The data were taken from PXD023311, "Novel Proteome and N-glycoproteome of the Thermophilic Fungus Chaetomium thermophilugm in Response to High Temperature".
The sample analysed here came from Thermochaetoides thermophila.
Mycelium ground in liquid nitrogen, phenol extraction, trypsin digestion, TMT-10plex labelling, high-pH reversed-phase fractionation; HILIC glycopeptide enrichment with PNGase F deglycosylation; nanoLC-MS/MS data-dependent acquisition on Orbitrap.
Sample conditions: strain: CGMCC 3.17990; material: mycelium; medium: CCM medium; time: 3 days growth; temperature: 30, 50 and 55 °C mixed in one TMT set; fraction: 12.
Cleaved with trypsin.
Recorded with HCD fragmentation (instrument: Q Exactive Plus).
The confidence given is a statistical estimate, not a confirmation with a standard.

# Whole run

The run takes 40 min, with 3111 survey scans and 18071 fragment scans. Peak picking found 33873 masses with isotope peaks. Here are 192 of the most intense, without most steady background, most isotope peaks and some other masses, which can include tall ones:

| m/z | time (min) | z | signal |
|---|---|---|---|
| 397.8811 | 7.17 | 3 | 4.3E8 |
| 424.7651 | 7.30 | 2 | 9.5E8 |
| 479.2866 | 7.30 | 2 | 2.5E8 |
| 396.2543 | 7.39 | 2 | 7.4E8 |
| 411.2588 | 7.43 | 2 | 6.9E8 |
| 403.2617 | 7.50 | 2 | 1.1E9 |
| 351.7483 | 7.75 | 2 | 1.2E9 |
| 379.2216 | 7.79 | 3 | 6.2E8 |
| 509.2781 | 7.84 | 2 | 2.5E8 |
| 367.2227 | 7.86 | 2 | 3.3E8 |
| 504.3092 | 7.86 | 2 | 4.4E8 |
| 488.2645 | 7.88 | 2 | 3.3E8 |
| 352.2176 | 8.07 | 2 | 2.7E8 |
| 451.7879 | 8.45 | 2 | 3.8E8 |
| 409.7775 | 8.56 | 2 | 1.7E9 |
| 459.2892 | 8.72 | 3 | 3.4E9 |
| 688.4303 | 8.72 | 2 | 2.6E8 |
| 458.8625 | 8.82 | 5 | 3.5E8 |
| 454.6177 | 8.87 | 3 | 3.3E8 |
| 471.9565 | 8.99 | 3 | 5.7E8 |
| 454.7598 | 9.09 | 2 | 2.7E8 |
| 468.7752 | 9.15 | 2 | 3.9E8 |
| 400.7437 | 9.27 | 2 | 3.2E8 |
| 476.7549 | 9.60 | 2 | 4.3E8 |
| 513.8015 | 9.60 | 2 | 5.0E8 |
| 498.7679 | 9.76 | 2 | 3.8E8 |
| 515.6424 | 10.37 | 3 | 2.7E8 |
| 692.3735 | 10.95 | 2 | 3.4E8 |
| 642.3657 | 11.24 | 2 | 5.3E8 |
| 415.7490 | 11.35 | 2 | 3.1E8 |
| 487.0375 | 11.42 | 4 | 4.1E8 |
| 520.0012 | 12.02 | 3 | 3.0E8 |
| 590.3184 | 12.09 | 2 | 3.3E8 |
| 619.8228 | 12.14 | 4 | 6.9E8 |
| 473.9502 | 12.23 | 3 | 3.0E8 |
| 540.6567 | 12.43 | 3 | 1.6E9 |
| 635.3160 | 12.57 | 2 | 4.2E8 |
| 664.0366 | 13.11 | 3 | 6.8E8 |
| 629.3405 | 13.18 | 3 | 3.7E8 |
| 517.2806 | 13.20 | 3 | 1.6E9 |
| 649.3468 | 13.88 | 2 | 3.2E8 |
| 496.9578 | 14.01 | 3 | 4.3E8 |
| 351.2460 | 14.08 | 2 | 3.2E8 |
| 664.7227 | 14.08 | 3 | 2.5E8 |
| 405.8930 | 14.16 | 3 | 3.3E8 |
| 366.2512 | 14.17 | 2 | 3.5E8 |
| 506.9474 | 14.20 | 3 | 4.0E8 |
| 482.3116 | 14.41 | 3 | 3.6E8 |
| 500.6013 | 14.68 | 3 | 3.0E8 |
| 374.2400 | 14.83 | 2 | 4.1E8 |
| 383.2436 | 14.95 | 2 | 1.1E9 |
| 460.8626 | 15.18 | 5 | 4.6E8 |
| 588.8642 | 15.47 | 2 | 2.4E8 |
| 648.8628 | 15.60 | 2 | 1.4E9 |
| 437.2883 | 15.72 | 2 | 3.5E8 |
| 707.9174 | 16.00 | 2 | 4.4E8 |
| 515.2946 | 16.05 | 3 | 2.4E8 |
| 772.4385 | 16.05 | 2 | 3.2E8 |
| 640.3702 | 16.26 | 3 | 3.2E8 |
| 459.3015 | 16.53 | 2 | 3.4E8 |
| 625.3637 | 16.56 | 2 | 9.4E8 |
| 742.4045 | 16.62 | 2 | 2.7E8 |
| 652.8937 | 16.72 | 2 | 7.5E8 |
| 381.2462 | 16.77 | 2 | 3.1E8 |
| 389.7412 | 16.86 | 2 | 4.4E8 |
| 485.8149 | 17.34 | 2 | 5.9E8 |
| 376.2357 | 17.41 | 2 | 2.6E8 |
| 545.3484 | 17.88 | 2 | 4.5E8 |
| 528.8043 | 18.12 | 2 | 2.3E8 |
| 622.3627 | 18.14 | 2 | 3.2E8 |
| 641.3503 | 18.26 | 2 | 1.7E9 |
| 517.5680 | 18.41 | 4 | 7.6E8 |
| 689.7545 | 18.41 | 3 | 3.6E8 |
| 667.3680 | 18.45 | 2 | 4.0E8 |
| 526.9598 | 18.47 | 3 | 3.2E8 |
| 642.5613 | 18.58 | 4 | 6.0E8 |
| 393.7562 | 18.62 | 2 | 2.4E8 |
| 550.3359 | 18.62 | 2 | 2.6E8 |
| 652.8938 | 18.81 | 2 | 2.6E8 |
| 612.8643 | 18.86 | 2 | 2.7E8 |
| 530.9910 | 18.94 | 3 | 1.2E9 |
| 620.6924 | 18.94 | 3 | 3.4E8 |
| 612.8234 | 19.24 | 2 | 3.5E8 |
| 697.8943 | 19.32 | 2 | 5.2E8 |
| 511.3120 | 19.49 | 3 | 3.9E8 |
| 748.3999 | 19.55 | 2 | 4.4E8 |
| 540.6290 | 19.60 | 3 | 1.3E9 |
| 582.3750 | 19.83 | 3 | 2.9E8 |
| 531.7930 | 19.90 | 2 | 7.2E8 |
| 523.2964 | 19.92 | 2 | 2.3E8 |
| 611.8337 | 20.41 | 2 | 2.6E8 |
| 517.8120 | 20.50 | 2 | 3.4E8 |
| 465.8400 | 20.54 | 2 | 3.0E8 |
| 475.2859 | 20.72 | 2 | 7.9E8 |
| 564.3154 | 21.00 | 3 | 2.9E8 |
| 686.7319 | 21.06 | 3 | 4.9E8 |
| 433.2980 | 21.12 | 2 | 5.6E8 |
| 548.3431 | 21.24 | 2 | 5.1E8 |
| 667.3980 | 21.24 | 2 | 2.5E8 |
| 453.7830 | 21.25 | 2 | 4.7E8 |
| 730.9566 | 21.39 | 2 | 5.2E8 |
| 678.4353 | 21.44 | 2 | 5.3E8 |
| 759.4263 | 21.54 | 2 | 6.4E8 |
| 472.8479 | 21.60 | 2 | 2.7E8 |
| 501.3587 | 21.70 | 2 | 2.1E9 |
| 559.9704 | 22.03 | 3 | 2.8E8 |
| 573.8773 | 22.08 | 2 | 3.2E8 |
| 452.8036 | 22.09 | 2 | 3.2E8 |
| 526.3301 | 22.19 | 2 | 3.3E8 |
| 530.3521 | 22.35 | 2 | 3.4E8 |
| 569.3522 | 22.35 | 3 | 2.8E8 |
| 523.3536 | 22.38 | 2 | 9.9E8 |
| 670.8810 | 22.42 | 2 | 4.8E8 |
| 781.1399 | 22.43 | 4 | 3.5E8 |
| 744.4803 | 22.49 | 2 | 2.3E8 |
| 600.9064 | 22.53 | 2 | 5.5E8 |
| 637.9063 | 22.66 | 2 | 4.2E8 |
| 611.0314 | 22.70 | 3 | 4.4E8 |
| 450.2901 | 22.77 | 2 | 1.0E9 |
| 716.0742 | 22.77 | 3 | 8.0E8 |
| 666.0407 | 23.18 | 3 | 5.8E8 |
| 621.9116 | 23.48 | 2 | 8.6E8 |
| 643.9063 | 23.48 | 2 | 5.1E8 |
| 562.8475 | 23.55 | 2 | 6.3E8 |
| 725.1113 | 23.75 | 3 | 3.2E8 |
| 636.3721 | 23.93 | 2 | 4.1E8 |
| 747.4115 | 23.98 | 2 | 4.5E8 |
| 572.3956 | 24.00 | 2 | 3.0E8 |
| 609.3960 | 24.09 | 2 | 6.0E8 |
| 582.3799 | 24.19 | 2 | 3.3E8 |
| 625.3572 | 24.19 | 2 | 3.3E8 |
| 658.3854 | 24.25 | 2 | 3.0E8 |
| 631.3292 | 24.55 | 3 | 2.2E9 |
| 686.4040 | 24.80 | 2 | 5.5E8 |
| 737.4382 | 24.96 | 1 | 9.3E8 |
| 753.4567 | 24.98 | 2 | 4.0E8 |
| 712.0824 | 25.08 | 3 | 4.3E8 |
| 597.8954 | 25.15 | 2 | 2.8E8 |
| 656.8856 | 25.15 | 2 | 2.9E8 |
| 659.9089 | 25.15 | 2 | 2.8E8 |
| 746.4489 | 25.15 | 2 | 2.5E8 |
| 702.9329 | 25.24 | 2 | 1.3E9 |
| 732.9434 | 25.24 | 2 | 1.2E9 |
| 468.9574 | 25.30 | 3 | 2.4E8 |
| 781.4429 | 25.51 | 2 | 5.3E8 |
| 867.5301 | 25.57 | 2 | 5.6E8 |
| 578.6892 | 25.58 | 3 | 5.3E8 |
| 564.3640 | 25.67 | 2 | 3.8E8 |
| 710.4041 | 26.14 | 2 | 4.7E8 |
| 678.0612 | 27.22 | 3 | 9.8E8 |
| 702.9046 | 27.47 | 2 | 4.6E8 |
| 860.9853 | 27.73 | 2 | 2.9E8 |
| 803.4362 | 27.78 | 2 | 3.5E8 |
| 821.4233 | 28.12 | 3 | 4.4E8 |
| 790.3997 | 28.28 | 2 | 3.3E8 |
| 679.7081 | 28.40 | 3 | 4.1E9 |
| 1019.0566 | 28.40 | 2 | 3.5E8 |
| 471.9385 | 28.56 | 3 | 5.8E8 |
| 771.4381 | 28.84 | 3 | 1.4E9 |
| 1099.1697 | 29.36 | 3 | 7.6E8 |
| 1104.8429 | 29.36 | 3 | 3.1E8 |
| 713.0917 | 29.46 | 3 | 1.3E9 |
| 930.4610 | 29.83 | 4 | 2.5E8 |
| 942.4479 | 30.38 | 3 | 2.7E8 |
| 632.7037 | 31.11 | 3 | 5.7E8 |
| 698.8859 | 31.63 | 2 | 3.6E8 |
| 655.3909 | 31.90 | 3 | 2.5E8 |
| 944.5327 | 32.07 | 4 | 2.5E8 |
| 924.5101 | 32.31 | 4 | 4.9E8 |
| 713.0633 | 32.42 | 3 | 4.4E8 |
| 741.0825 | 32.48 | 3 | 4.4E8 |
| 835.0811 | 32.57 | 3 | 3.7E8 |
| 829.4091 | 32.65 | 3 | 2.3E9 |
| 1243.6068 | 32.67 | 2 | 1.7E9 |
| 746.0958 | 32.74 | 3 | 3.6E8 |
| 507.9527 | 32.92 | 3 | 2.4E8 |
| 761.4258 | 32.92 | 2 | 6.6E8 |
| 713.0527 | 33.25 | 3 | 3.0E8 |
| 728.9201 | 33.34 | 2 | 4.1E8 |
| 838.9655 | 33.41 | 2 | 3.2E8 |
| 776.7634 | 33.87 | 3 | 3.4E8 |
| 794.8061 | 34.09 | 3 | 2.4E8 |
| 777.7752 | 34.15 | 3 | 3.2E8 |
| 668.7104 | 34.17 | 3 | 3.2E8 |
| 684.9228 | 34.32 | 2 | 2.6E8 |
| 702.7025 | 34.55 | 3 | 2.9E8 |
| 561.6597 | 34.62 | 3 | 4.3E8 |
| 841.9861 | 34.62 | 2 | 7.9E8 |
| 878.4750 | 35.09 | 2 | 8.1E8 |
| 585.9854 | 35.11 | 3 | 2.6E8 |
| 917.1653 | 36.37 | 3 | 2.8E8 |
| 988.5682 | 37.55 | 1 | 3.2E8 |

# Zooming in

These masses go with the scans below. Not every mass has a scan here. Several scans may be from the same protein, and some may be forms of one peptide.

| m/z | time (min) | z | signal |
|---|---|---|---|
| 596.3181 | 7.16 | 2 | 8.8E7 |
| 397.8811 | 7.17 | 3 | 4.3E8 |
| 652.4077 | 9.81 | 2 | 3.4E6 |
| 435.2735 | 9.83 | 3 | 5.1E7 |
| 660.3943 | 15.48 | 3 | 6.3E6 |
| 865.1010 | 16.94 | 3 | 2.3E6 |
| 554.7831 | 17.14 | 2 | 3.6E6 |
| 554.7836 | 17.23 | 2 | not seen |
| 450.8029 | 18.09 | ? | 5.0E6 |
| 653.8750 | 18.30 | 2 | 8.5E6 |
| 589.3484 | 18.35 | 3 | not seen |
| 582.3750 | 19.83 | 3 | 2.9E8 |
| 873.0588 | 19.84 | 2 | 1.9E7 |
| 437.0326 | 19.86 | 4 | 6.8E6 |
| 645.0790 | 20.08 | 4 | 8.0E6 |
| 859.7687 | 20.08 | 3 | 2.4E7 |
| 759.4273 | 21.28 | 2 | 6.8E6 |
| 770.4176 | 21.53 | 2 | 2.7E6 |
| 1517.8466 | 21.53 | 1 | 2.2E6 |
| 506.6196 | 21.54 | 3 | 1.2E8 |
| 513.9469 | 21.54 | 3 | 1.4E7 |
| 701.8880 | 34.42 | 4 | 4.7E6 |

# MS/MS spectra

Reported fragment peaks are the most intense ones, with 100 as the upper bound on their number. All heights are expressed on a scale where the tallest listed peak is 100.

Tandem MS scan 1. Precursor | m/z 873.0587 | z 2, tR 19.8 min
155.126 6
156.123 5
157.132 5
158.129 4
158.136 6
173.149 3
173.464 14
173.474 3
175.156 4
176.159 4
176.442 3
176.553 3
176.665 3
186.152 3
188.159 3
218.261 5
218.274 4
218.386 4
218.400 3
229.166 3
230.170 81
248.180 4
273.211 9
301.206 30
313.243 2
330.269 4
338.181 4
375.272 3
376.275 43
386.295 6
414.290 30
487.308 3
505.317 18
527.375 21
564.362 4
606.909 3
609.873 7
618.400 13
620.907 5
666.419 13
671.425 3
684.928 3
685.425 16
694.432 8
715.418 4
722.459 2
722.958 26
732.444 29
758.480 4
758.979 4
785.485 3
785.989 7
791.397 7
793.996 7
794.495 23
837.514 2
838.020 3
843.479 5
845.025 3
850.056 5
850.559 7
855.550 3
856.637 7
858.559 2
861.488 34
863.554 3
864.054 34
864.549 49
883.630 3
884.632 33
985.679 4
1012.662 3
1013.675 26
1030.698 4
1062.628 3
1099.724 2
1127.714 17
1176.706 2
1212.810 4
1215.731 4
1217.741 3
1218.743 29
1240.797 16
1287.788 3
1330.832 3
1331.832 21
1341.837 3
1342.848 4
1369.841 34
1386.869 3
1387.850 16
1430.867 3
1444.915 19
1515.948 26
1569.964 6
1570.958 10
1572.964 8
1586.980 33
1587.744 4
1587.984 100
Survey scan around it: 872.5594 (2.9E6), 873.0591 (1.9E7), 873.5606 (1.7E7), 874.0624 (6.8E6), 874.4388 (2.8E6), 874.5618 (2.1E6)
Candidates:
1. (+229.16)-ALLK(+229.16)ENLEK(+229.16), probability 0.99
Protein: Aspartate aminotransferase (CTHT_0000600, G0RYU4, Chaetomium thermophilum)
Assignments:
ion	m/z
whole tag	230.17
a1+	273.21
b1+	301.21
y1+	376.28
a2+	386.30
b2+	414.29
y2-H2O+	487.31
y2+	505.32
b3+	527.38
b6++	564.36
y6++	609.87
y3+	618.40
b7++	620.91
y7++	666.42
b8++	685.43
y4-NH3+	715.42
y8++	722.96
y4+	732.44
y5-H2O+	843.48
a4+	856.64
y5+	861.49
precursor-H2O++	864.05
precursor-NH3++	864.55
b4+	884.63
a5+	985.68
b5+	1013.68
a6+	1099.72
b6+	1127.71
a7+	1212.81
y6+	1218.74
b7+	1240.80
y7+	1331.83
b8+	1369.84
y8+	1444.92

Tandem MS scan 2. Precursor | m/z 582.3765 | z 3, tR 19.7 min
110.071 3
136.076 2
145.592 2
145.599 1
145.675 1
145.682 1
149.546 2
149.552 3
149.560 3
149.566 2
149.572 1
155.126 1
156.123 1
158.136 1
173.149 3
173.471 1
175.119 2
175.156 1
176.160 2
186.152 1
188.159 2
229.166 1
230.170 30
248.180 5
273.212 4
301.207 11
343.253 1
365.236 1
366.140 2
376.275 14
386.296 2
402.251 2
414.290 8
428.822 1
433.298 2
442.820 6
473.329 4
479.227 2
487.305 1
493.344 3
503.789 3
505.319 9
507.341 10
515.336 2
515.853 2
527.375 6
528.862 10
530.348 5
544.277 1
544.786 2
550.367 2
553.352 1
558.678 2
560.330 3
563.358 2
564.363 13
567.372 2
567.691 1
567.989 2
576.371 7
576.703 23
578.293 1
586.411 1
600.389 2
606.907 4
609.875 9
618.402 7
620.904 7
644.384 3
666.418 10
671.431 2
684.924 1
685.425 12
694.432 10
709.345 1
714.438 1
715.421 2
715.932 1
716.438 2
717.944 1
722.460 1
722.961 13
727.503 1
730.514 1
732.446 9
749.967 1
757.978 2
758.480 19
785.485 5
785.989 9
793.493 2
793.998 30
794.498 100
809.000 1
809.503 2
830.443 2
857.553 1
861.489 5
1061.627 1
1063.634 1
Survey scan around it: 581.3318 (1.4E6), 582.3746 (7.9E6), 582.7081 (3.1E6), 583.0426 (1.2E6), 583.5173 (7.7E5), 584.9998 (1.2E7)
Same neutral mass as scan 1, at another charge and at about the same time. Shared peaks include scan 1's y1+, y2+, y3+, y4+, y5+, y6++, y7++ and y8++.
Candidates:
1. (+229.16)-ALLK(+229.16)ENLEK(+229.16), probability 0.99
Protein: Aspartate aminotransferase (CTHT_0000600, G0RYU4, Chaetomium thermophilum)
Assignments:
ion	m/z
whole tag	230.17
a1+	273.21
b1+	301.21
y1+	376.28
a2+	386.30
b2+	414.29
b4++	442.82
y2-H2O+	487.31
y2+	505.32
b5++	507.34
b3+	527.38
b6++	564.36
precursor-H2O+++	576.37
precursor-NH3+++	576.70
y3-H2O+	600.39
y6++	609.88
y3+	618.40
b7++	620.90
y7++	666.42
b8++	685.43
y4-H2O+	714.44
y4-NH3+	715.42
y8++	722.96
y4+	732.45
y5+	861.49

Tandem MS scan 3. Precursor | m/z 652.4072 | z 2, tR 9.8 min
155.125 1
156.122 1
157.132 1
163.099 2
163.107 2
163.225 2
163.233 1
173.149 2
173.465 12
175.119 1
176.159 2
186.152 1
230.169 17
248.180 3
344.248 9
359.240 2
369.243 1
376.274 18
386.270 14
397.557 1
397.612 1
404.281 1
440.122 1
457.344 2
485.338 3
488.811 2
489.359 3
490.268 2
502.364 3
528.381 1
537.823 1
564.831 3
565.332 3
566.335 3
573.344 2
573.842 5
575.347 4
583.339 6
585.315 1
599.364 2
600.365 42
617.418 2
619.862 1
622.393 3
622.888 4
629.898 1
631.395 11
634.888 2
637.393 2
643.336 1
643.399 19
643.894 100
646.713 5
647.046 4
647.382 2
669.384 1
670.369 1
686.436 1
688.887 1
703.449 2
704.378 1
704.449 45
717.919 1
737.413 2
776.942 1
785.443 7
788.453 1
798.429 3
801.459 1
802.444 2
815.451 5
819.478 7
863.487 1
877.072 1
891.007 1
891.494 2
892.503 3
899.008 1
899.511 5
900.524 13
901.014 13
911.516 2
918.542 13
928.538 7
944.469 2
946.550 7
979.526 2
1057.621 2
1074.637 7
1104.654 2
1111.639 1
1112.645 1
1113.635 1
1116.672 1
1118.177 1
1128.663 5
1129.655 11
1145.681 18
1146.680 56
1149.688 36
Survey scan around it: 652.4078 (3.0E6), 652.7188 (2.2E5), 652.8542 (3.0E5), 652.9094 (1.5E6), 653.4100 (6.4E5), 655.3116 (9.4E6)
Candidates:
1. (+229.16)-RVDSQIK(+229.16), probability 0.99
Protein: Aspartate aminotransferase (CTHT_0000600, G0RYU4, Chaetomium thermophilum)
Assignments:
ion	m/z
whole tag	230.17
y1+	376.27
b1+	386.27
a2+	457.34
b2+	485.34
y2+	489.36
b3-NH3+	583.34
b3+	600.37
y3+	617.42
precursor-H2O++	643.40
precursor-NH3++	643.89
b4-H2O+	669.38
b4-NH3+	670.37
y4-H2O+	686.44
y4+	704.45
b5-NH3+	798.43
y5-H2O+	801.46
y5-NH3+	802.44
b5+	815.45
y5+	819.48
y6-H2O+	900.52
b6-NH3+	911.52
y6+	918.54
b6+	928.54

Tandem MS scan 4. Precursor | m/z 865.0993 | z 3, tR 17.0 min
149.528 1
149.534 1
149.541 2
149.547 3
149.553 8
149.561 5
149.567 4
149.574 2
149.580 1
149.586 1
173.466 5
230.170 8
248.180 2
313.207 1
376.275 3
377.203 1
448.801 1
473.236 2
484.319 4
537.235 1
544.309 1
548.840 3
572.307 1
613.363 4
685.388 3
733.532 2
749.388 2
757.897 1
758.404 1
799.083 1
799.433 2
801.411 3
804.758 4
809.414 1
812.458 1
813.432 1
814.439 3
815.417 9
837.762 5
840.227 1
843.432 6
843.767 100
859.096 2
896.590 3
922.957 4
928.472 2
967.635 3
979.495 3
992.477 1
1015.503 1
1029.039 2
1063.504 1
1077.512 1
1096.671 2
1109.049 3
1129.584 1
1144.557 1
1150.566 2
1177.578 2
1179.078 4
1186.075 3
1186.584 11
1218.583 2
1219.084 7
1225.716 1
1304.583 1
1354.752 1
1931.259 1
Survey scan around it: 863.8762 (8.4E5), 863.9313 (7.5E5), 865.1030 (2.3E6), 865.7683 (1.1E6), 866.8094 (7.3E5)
Candidates:
1. (+229.16)-M(+15.99)C(+57.02)VLNESC(+57.02)EEEAYK(+229.16)K(+229.16), probability 0.99
Protein: 40S ribosomal protein S12 (CTHT_0070080, G0SHH9, Chaetomium thermophilum)
Assignments:
ion	m/z
whole tag	230.17
y1+	376.28
b1+	377.20
y3++	448.80
b2-CH4SO+	473.24
y4++	484.32
b2+	537.24
y5++	548.84
b3-CH4SO+	572.31
y6++	613.36
b4-CH4SO+	685.39
y2+	733.53
b4+	749.39
y8++	757.90
y8++ iso1	758.40
b5-CH4SO+	799.43
y9++	801.41
precursor-CH4SO+++	843.77
precursor-H2O+++	859.10
y3+	896.59
y11++	922.96
b6-CH4SO+	928.47
y4+	967.64
y12++	979.50
b6+	992.48
b7-CH4SO+	1015.50
y13++	1029.04
y5+	1096.67
y14++	1109.05
y6+	1225.72
b9-CH4SO+	1304.58
y7+	1354.75

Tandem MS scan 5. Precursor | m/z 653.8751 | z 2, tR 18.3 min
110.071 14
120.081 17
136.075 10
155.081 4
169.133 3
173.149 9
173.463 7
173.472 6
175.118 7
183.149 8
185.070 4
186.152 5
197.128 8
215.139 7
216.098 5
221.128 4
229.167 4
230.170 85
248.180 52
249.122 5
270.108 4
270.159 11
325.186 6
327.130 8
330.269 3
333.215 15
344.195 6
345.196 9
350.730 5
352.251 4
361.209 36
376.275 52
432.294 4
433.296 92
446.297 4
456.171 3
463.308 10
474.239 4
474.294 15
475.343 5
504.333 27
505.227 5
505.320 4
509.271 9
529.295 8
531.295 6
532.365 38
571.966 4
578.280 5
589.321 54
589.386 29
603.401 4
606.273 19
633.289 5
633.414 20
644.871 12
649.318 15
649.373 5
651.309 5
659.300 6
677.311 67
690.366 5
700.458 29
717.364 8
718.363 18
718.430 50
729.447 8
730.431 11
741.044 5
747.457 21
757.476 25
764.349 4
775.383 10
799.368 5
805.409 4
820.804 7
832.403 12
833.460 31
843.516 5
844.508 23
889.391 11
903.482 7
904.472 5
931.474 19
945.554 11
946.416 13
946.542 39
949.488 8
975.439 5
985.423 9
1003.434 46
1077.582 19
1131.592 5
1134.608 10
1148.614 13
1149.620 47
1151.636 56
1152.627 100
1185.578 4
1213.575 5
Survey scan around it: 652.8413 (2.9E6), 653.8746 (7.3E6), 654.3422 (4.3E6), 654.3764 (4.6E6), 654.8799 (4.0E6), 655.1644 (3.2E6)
Candidates:
1. (+229.16)-MLDEGGVK(+229.16), probability 0.99
Protein: DUF833 domain-containing protein (CTHT_0044750, G0S968, Chaetomium thermophilum)
Assignments:
ion	m/z
whole tag	230.17
a1+	333.22
b1+	361.21
y1+	376.28
a2+	446.30
b2+	474.29
y2+	475.34
y3+	532.37
b3+	589.32
y4+	589.39
precursor-H2O++	644.87
a4+	690.37
b4+	718.36
y5+	718.43
b5+	775.38
b6+	832.40
y6+	833.46
a7+	903.48
b7+	931.47
y7+	946.54

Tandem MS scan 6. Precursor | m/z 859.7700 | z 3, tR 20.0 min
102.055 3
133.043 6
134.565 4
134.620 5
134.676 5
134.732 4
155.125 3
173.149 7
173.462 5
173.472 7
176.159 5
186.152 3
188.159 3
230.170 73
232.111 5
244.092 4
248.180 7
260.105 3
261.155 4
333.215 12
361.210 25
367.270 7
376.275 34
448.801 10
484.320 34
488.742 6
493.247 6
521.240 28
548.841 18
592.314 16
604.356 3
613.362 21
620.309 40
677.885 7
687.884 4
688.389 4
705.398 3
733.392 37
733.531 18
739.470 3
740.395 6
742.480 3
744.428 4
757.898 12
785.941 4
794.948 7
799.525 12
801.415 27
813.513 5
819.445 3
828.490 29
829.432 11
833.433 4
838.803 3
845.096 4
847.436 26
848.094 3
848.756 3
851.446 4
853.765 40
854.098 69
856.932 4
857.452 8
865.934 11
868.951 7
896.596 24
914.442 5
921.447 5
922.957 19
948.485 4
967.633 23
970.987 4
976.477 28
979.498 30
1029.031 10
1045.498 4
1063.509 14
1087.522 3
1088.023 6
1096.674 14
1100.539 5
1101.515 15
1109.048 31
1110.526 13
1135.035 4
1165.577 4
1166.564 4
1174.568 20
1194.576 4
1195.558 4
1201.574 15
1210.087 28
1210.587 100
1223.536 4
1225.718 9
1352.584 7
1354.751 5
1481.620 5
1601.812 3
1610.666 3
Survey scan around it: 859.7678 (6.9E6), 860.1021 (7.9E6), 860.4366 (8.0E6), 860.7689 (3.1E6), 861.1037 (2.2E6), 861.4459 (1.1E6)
Against scan 4, this peptide measures about 15.99 Da lighter. Recurring here: that scan's y6++, y7+, y8++, y9++, y11++, y12++, y13++ and y14++. Moved by the same mass: that scan's b1+ to 361.21, b2+ to 521.24, b4+ to 733.39, b6+ to 976.48.
Candidates:
1. (+229.16)-MC(+57.02)VLNESC(+57.02)EEEAYK(+229.16)K(+229.16), probability 0.99
Protein: 40S ribosomal protein S12 (CTHT_0070080, G0SHH9, Chaetomium thermophilum)
Assignments:
ion	m/z
immonium E	102.06
immonium C(cam)	133.04
whole tag	230.17
int. C(+57.02)V-CO	232.11
int. NE	244.09
int. C(+57.02)V	260.11
a1+	333.22
b1+	361.21
y2++	367.27
y1+	376.28
y3++	448.80
y4++	484.32
a2+	493.25
b2+	521.24
y5++	548.84
a3+	592.31
y6-H2O++	604.36
y6++	613.36
b3+	620.31
y7++	677.89
a4+	705.40
b4+	733.39
y2+	733.53
y8++	757.90
y9++	801.42
a5+	819.45
b5-H2O+	829.43
b5+	847.44
precursor-H2O+++	853.77
precursor-NH3+++	854.10
y10-H2O++	856.93
y10++	865.93
y3+	896.60
y11-NH3++	914.44
y11++	922.96
a6+	948.49
y4+	967.63
y12-NH3++	970.99
b6+	976.48
y12++	979.50
y13++	1029.03
b7-H2O+	1045.50
b7+	1063.51
y5+	1096.67
y14-NH3++	1100.54
b14++	1101.52
y14++	1109.05
b8+	1223.54
y6+	1225.72
b9+	1352.58
y7+	1354.75
b10+	1481.62
y9+	1601.81
b11+	1610.67

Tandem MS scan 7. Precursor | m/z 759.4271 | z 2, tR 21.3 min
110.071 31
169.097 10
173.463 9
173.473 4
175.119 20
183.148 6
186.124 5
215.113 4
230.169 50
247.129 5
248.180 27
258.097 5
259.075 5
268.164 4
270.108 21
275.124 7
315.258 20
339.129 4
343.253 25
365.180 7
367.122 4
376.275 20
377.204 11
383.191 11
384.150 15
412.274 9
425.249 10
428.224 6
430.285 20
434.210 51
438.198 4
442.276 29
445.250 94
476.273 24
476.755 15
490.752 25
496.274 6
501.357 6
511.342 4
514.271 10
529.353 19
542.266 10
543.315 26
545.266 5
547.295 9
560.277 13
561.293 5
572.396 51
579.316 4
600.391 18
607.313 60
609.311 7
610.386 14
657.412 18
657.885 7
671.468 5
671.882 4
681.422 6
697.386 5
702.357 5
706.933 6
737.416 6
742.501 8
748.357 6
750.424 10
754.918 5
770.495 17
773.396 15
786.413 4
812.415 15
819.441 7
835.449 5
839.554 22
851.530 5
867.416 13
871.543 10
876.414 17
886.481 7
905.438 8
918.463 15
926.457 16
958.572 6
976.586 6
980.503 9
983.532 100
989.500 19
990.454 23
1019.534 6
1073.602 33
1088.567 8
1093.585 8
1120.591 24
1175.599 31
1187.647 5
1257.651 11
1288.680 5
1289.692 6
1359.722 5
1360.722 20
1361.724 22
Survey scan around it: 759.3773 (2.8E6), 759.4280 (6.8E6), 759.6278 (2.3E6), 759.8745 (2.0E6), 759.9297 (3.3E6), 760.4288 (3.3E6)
Candidates:
1. (+229.16)-ISVAGITSDNVGR, probability 0.99
Protein: Aspartate aminotransferase (CTHT_0000600, G0RYU4, Chaetomium thermophilum)
Assignments:
ion	m/z
y1+	175.12
y2-NH3+	215.11
whole tag	230.17
a1+	315.26
b1+	343.25
b2-H2O+	412.27
y4-NH3+	428.22
b2+	430.29
y4+	445.25
a3+	501.36
b3-H2O+	511.34
b3+	529.35
y5-H2O+	542.27
y5+	560.28
a4+	572.40
b4+	600.39
b5+	657.41
a6+	742.50
y7+	748.36
precursor-H2O++	750.42
b6+	770.50
b7+	871.54
y9+	918.46
b8+	958.57
y10+	989.50
b9+	1073.60
y11+	1088.57
y12+	1175.60
b10+	1187.65

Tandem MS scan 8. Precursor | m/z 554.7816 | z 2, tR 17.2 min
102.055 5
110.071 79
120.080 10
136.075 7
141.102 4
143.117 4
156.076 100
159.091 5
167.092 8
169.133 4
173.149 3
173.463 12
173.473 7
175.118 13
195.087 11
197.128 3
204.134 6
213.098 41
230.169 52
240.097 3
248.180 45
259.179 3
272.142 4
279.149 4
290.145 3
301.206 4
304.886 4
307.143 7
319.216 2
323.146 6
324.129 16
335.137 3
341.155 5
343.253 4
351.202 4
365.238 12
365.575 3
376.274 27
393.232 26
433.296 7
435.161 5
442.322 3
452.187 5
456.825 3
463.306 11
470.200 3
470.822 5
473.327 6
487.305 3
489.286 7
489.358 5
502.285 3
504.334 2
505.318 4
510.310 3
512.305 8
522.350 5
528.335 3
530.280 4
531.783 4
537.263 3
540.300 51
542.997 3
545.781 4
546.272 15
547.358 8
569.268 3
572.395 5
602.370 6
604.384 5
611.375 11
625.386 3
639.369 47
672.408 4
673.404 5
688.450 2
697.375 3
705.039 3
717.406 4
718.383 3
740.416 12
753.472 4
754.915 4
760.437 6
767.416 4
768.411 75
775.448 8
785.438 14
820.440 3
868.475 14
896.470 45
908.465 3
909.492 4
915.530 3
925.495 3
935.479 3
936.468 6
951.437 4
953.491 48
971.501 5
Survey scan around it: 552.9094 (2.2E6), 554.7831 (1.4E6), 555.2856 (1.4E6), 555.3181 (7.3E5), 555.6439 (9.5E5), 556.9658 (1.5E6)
Candidates:
1. (+229.16)-YFVEQGH, probability 0.99
Protein: Aspartate aminotransferase (CTHT_0000600, G0RYU4, Chaetomium thermophilum)
Assignments:
ion	m/z
immonium E	102.06
immonium H	110.07
immonium F	120.08
immonium Y	136.08
y1+	156.08
y2-H2O+	195.09
y2+	213.10
whole tag	230.17
y3-H2O+	323.15
y3-NH3+	324.13
y3+	341.16
a1+	365.24
b1+	393.23
y4-H2O+	452.19
y4+	470.20
a2+	512.31
b2+	540.30
precursor-H2O++	545.78
precursor-NH3++	546.27
y5+	569.27
a3+	611.38
b3+	639.37
a4+	740.42
b4+	768.41
a5+	868.48
b5+	896.47
a6+	925.50
b6-H2O+	935.48
b6-NH3+	936.47
b6+	953.49

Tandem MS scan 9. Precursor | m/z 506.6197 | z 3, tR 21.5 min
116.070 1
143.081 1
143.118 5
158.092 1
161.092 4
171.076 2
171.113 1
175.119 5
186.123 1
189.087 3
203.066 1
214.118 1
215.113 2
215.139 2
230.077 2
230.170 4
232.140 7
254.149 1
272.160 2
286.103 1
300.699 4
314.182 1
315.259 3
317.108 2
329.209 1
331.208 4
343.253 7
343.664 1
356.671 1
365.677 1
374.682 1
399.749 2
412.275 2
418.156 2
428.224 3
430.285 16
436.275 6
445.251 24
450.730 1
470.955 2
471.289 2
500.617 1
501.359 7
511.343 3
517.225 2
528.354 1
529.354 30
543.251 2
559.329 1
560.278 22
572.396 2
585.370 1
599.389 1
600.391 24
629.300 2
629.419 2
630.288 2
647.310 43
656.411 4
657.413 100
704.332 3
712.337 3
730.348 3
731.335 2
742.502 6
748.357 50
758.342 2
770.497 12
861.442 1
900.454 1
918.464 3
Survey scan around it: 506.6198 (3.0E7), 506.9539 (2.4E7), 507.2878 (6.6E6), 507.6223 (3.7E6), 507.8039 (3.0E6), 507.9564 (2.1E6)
Same neutral mass as scan 7, in a different charge state and at about the same time. Recurring here: scan 7's b4+, b5+, b6+, y1+, y4+, y5+, y7+ and y9+.
Candidates:
1. (+229.16)-ISVAGITSDNVGR, probability 0.99
Protein: Aspartate aminotransferase (CTHT_0000600, G0RYU4, Chaetomium thermophilum)
Assignments:
ion	m/z
int. VA-CO	143.12
y1-NH3+	158.09
int. TS-CO	161.09
int. TS-H2O	171.08
int. VA	171.11
y1+	175.12
int. NV-CO	186.12
int. TS	189.09
int. SD	203.07
int. NV	214.12
y2-NH3+	215.11
int. IT	215.14
int. DN	230.08
whole tag	230.17
y2+	232.14
int. GIT-H2O	254.15
int. GIT	272.16
y3-NH3+	314.18
a1+	315.26
int. SDN	317.11
y3+	331.21
b1+	343.25
y7-H2O++	365.68
y7++	374.68
b2-H2O+	412.28
int. TSDN	418.16
y4-NH3+	428.22
b2+	430.29
y4+	445.25
y9-H2O++	450.73
precursor-H2O+++	500.62
a3+	501.36
b3-H2O+	511.34
b3+	529.35
y5-NH3+	543.25
y5+	560.28
a4+	572.40
b4+	600.39
y6-H2O+	629.30
a5+	629.42
y6-NH3+	630.29
y6+	647.31
b5+	657.41
y7-H2O+	730.35
y7-NH3+	731.34
a6+	742.50
y7+	748.36
b6+	770.50
y8+	861.44
y9-H2O+	900.45
y9+	918.46

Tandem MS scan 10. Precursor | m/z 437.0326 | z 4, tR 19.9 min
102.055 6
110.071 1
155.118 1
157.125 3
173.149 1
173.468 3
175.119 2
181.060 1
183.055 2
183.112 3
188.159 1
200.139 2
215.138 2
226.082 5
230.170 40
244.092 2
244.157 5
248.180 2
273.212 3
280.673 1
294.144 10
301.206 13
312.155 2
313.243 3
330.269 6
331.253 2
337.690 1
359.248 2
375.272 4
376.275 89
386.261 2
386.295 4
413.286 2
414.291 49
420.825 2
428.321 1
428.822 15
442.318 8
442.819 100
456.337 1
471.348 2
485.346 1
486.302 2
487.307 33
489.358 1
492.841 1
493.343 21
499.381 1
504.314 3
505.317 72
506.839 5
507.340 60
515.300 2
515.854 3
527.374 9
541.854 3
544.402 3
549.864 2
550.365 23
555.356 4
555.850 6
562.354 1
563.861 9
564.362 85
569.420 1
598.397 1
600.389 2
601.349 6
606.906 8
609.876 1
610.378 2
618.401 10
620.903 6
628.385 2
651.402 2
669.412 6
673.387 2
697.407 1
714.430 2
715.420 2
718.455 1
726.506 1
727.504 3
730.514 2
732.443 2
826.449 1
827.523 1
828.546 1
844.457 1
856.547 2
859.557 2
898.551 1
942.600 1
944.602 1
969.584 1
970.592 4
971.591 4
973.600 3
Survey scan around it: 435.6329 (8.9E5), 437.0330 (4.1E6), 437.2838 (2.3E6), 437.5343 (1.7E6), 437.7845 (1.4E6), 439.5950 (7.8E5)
Same neutral mass as scan 1, at another charge and at about the same time. Shared peaks include scan 1's b3+, b6++, b7++, y1+, y2+, y3+, y4+ and y6++.
Candidates:
1. (+229.16)-ALLK(+229.16)ENLEK(+229.16), probability 0.99
Protein: Aspartate aminotransferase (CTHT_0000600, G0RYU4, Chaetomium thermophilum)
Assignments:
ion	m/z
immonium E	102.06
int. EN-H2O	226.08
whole tag	230.17
int. EN	244.09
y2-H2O++	244.16
a1+	273.21
b1+	301.21
y1-NH3+	359.25
y1+	376.28
a2+	386.30
b2+	414.29
b4++	442.82
int. LK(+229.16)	471.35
y2-H2O+	487.31
a3+	499.38
y2+	505.32
b5++	507.34
b3+	527.37
b6-H2O++	555.36
b6-NH3++	555.85
b6++	564.36
y3-H2O+	600.39
int. K(+229.16)EN	601.35
y6++	609.88
y6++ iso1	610.38
y3+	618.40
b7++	620.90
y4-H2O+	714.43
y4-NH3+	715.42
y4+	732.44
y5-NH3+	844.46

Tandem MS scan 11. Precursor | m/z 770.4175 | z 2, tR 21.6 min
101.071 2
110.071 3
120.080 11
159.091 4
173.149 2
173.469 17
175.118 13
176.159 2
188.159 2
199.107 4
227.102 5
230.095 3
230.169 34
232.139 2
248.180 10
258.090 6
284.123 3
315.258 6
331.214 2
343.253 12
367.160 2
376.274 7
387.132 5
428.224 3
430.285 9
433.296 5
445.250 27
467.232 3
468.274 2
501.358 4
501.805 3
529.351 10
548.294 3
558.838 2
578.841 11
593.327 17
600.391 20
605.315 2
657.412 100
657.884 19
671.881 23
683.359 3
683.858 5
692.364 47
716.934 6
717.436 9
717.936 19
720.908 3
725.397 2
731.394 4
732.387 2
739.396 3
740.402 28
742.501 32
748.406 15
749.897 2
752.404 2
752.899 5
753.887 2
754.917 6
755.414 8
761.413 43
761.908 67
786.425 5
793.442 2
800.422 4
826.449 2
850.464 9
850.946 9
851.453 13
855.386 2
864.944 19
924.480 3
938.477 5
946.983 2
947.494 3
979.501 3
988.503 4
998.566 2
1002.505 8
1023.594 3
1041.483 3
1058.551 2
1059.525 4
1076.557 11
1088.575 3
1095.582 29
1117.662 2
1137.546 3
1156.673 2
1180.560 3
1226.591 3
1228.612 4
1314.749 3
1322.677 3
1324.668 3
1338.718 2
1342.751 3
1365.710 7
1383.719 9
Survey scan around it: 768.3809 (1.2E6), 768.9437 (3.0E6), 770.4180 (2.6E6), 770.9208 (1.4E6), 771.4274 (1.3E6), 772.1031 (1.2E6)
Compared with scan 7, this peptide measures about 21.98 Da heavier. Recurring here: scan 7's b1+, b2+, b3+, b4+, b5+, y1+ and y4+. Moved by the same mass: scan 7's b9+ to 1095.58.
Candidates:
1. (+229.16)-ISVAGITSDNVGR with a sodium ion in place of a proton (+21.982 Da) (unlocalised), probability 0.90
Protein: Aspartate aminotransferase (CTHT_0000600, G0RYU4, Chaetomium thermophilum)
Assignments:
ion	m/z
y1+	175.12
whole tag	230.17
y2+	232.14
a1+	315.26
b1+	343.25
y4-NH3+	428.22
b2+	430.29
y4+	445.25
a3+	501.36
b3+	529.35
b4+	600.39
b5+	657.41
precursor-H2O++	761.41
precursor-NH3++	761.91
b9+	1095.58
y12-NH3+	1180.56
b12+	1365.71

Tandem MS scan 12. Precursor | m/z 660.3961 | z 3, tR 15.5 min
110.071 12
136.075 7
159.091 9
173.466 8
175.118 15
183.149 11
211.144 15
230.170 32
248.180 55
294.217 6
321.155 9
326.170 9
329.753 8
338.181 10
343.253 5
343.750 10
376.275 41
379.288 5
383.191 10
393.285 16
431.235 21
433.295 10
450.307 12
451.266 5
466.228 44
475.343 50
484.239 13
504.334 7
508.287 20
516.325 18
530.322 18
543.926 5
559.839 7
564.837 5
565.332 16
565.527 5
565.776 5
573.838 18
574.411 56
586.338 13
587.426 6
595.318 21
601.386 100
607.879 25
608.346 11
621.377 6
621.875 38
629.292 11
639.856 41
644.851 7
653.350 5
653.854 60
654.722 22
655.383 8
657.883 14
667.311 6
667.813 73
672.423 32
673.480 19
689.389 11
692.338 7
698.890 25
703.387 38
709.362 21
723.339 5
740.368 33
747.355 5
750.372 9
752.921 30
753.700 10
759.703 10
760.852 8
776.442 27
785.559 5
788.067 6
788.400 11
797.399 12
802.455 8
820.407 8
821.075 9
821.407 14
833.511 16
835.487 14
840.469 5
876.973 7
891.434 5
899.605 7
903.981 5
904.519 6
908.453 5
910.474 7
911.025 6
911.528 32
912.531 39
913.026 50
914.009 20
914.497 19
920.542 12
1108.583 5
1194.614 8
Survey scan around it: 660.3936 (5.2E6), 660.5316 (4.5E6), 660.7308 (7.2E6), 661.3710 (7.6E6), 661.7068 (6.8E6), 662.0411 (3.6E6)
Candidates:
1. (+229.16)-K(+229.16)VVNC(+57.02)SC(+57.02)VVVK(+229.16), probability 0.99
Protein: 40S ribosomal protein S12 (CTHT_0070080, G0SHH9, Chaetomium thermophilum)
Assignments:
ion	m/z
whole tag	230.17
b1++	294.22
b2++	343.75
y1+	376.28
b3++	393.29
b4++	450.31
y2+	475.34
b5++	530.32
b6-H2O++	564.84
b6++	573.84
y3+	574.41
b1+	587.43
b7-H2O++	644.85
b7++	653.85
precursor-NH3+++	654.72
y4+	673.48
b8++	703.39
b9++	752.92
b3+	785.56
b10++	802.46
y5+	833.51
b4+	899.61
y6+	920.54
y8+	1194.61

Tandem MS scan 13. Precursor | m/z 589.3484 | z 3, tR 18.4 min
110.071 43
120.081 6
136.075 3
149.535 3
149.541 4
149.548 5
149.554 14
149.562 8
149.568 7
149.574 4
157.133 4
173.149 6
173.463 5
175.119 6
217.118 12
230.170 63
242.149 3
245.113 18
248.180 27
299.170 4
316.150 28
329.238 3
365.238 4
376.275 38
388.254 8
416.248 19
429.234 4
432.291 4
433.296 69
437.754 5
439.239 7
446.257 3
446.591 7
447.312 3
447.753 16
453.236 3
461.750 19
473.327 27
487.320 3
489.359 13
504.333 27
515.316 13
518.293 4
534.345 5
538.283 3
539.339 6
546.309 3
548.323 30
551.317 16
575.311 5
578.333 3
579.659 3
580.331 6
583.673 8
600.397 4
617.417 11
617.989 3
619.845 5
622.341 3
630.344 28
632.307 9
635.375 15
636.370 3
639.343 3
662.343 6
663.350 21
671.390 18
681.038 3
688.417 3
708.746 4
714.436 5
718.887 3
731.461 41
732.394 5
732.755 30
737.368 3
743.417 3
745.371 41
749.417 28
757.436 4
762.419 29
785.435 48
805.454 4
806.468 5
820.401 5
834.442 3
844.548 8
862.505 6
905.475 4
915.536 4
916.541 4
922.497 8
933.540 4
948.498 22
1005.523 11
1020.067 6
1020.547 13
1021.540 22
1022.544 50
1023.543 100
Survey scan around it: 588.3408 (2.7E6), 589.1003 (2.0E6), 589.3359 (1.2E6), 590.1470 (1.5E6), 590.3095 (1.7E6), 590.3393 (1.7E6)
Candidates:
1. (+229.16)-VGGLDNHINQLK(+229.16), probability 0.99
Protein: AAA+ ATPase domain-containing protein (CTHT_0069740, G0SHE5, Chaetomium thermophilum)
Assignments:
ion	m/z
immonium H	110.07
whole tag	230.17
b1+	329.24
y1+	376.28
b7-NH3++	453.24
b7++	461.75
y2+	489.36
b8++	518.29
y7++	548.32
b9++	575.31
precursor-NH3+++	583.67
y3-NH3+	600.40
y3+	617.42
b10++	639.34
b5+	671.39
y4-NH3+	714.44
y4+	731.46
a6+	757.44
b6+	785.44
y5+	844.55
b7-NH3+	905.48
b7+	922.50

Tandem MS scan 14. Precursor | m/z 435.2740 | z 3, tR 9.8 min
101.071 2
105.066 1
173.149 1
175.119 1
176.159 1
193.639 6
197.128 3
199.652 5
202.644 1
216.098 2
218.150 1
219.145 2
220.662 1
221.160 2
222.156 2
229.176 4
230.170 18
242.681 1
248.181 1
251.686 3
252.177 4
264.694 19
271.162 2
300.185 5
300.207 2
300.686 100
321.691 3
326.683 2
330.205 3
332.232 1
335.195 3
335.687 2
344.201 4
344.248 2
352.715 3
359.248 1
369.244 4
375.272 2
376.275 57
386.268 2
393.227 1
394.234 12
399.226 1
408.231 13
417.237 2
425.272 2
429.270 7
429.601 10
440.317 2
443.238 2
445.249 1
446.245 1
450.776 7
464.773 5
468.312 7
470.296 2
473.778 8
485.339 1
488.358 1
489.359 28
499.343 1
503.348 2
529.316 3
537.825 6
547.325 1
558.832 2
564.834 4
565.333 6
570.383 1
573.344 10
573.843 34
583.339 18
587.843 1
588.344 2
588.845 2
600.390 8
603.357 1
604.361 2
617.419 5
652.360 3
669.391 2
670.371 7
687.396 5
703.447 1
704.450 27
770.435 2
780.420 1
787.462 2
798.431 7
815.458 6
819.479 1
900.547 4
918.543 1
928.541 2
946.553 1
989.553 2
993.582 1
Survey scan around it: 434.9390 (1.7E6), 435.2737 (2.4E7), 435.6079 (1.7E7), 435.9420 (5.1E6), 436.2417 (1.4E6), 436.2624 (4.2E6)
Same neutral mass as scan 3, in a different charge state and at about the same time. The peaks in common include that scan's b5+, b6+, y1+, y2+, y3+, y4+, y5+ and y6+.
Candidates:
1. (+229.16)-RVDSQIK(+229.16), probability 0.99
Protein: Aspartate aminotransferase (CTHT_0000600, G0RYU4, Chaetomium thermophilum)
Assignments:
ion	m/z
immonium Q	101.07
b1++	193.64
int. SQ	216.10
whole tag	230.17
b3++	300.69
b4-H2O++	335.20
b4-NH3++	335.69
b4++	344.20
y1-NH3+	359.25
y1+	376.28
b1+	386.27
b5-H2O++	399.23
b5++	408.23
precursor-H2O+++	429.27
precursor-NH3+++	429.60
b6++	464.77
b2-NH3+	468.31
b2+	485.34
y2+	489.36
b3-NH3+	583.34
y3-NH3+	600.39
y3+	617.42
b4-H2O+	669.39
b4-NH3+	670.37
b4+	687.40
y4+	704.45
a5+	787.46
b5-NH3+	798.43
b5+	815.46
y5+	819.48
a6+	900.55
y6+	918.54
b6+	928.54

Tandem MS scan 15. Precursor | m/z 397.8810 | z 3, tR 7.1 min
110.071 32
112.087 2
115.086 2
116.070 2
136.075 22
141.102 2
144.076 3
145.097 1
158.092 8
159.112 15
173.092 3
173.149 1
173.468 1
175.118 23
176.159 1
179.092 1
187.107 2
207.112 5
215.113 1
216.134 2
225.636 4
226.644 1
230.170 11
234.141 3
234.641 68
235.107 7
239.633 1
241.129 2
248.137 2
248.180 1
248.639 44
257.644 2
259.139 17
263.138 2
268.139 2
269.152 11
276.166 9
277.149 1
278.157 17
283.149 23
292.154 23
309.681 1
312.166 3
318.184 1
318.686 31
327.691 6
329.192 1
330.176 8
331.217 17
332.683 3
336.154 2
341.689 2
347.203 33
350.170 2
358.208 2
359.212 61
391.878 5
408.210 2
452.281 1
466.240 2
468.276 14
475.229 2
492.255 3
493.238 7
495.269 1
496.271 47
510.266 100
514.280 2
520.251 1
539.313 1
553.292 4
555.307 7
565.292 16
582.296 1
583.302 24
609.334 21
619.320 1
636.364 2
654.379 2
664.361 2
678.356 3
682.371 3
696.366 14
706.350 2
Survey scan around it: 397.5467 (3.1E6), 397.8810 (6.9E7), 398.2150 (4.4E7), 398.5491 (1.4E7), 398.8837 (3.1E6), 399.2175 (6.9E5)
Candidates:
1. (+229.16)-EHSVYATR, probability 0.99
Protein: Aspartate aminotransferase (CTHT_0000600, G0RYU4, Chaetomium thermophilum)
Assignments:
ion	m/z
immonium H	110.07
immonium R-NH3	112.09
immonium Y	136.08
int. AT-CO	145.10
y1-NH3+	158.09
int. SV-CO	159.11
int. AT	173.09
y1+	175.12
int. SV	187.11
int. YA-CO	207.11
whole tag	230.17
int. YA	235.11
b2-H2O++	239.63
b2++	248.64
y2-NH3+	259.14
int. VY	263.14
y2+	276.17
b3-H2O++	283.15
b3++	292.15
y3-H2O+	329.19
y3-NH3+	330.18
a1+	331.22
b4-H2O++	332.68
int. YAT	336.15
b4++	341.69
y3+	347.20
int. SVY	350.17
b1+	359.21
precursor-H2O+++	391.88
y7-H2O++	408.21
a2+	468.28
y4-H2O+	492.26
y4-NH3+	493.24
b2+	496.27
y4+	510.27
a3+	555.31
b3-H2O+	565.29
b3+	583.30
y5+	609.33
a4+	654.38
b4-H2O+	664.36
y6-H2O+	678.36
b4+	682.37
y6+	696.37

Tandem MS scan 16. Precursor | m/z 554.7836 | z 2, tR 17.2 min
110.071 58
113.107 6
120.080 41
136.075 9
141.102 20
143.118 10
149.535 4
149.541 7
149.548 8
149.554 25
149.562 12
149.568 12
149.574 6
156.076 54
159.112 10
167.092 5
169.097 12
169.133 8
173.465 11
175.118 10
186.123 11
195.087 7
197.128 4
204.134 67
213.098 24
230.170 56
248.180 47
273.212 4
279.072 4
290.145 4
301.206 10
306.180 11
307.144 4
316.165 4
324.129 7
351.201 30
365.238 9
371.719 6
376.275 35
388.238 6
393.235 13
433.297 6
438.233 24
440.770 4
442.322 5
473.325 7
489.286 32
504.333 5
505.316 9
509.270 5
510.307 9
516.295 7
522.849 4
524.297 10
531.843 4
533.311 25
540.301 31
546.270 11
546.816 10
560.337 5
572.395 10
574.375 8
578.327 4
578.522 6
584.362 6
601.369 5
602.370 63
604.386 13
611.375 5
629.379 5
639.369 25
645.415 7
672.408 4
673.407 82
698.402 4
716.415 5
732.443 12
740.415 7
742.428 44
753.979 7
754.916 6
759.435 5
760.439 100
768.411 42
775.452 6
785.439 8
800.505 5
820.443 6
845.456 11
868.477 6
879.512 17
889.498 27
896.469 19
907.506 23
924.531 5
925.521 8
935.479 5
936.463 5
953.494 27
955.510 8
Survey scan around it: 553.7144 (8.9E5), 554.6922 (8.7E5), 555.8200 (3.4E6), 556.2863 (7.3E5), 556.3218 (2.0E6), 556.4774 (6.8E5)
Same precursor as scan 8 and at about the same time. The peaks in common include that scan's b1+, b2+, b3+, b4+, b5+, b6+, y1+ and y2+.
Candidates:
1. (+229.16)-YFVEQGH, probability 0.98
Protein: Aspartate aminotransferase (CTHT_0000600, G0RYU4, Chaetomium thermophilum)
Assignments:
ion	m/z
immonium H	110.07
immonium F	120.08
immonium Y	136.08
y1+	156.08
y2-H2O+	195.09
y2+	213.10
whole tag	230.17
y3-NH3+	324.13
a1+	365.24
b1+	393.24
b2+	540.30
precursor-NH3++	546.27
a3+	611.38
b3+	639.37
a4+	740.42
b4+	768.41
a5+	868.48
b5+	896.47
b6-H2O+	935.48
b6-NH3+	936.46
b6+	953.49

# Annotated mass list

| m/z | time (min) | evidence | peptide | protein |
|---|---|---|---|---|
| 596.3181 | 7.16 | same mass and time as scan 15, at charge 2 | (+229.16)-EHSVYATR | Aspartate aminotransferase (G0RYU4) |
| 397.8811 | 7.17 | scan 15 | (+229.16)-EHSVYATR | Aspartate aminotransferase (G0RYU4) |
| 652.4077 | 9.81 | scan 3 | (+229.16)-RVDSQIK(+229.16) | Aspartate aminotransferase (G0RYU4) |
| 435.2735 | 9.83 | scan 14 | (+229.16)-RVDSQIK(+229.16) | Aspartate aminotransferase (G0RYU4) |
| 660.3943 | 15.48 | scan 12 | (+229.16)-K(+229.16)VVNC(+57.02)SC(+57.02)VVVK(+229.16) | 40S ribosomal protein S12 (G0SHH9) |
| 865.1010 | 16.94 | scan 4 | (+229.16)-M(+15.99)C(+57.02)VLNESC(+57.02)EEEAYK(+229.16)K(+229.16) | 40S ribosomal protein S12 (G0SHH9) |
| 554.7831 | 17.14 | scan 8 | (+229.16)-YFVEQGH | Aspartate aminotransferase (G0RYU4) |
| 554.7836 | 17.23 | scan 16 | (+229.16)-YFVEQGH | Aspartate aminotransferase (G0RYU4) |
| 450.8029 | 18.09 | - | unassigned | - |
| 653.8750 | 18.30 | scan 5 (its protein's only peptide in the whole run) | (+229.16)-MLDEGGVK(+229.16) | DUF833 domain-containing protein (G0S968) (rests on one peptide) |
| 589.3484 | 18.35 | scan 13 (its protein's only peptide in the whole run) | (+229.16)-VGGLDNHINQLK(+229.16) | AAA+ ATPase domain-containing protein (G0SHE5) (rests on one peptide) |
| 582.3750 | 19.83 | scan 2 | (+229.16)-ALLK(+229.16)ENLEK(+229.16) | Aspartate aminotransferase (G0RYU4) |
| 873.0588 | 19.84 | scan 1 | (+229.16)-ALLK(+229.16)ENLEK(+229.16) | Aspartate aminotransferase (G0RYU4) |
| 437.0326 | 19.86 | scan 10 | (+229.16)-ALLK(+229.16)ENLEK(+229.16) | Aspartate aminotransferase (G0RYU4) |
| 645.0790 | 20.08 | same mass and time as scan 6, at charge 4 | (+229.16)-MC(+57.02)VLNESC(+57.02)EEEAYK(+229.16)K(+229.16) | 40S ribosomal protein S12 (G0SHH9) |
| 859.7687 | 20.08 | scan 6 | (+229.16)-MC(+57.02)VLNESC(+57.02)EEEAYK(+229.16)K(+229.16) | 40S ribosomal protein S12 (G0SHH9) |
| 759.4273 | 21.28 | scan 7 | (+229.16)-ISVAGITSDNVGR | Aspartate aminotransferase (G0RYU4) |
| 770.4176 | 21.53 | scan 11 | (+229.16)-ISVAGITSDNVGR with a sodium ion in place of a proton (+21.982 Da) (unlocalised) | Aspartate aminotransferase (G0RYU4) |
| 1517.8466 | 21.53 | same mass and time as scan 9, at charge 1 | (+229.16)-ISVAGITSDNVGR | Aspartate aminotransferase (G0RYU4) |
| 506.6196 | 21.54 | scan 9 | (+229.16)-ISVAGITSDNVGR | Aspartate aminotransferase (G0RYU4) |
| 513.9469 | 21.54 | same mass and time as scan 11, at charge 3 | (+229.16)-ISVAGITSDNVGR and a sodium ion in place of a proton (+21.982 Da), position not fixed by the fragments | Aspartate aminotransferase (G0RYU4) |
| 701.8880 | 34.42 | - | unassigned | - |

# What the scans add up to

- Scans 1, 2, 3, 7, 8, 9, 10, 11, 14, 15 and 16: 5 peptides of Aspartate aminotransferase (CTHT_0000600, G0RYU4, Chaetomium thermophilum). These scans cover residues 254-260, 294-300, 347-355, 388-395 and 399-411 of its 421 residues.
- Scans 4, 6 and 12: 2 peptides of 40S ribosomal protein S12 (CTHT_0070080, G0SHH9, Chaetomium thermophilum). These scans cover residues 61-75 and 114-124 of its 144 residues.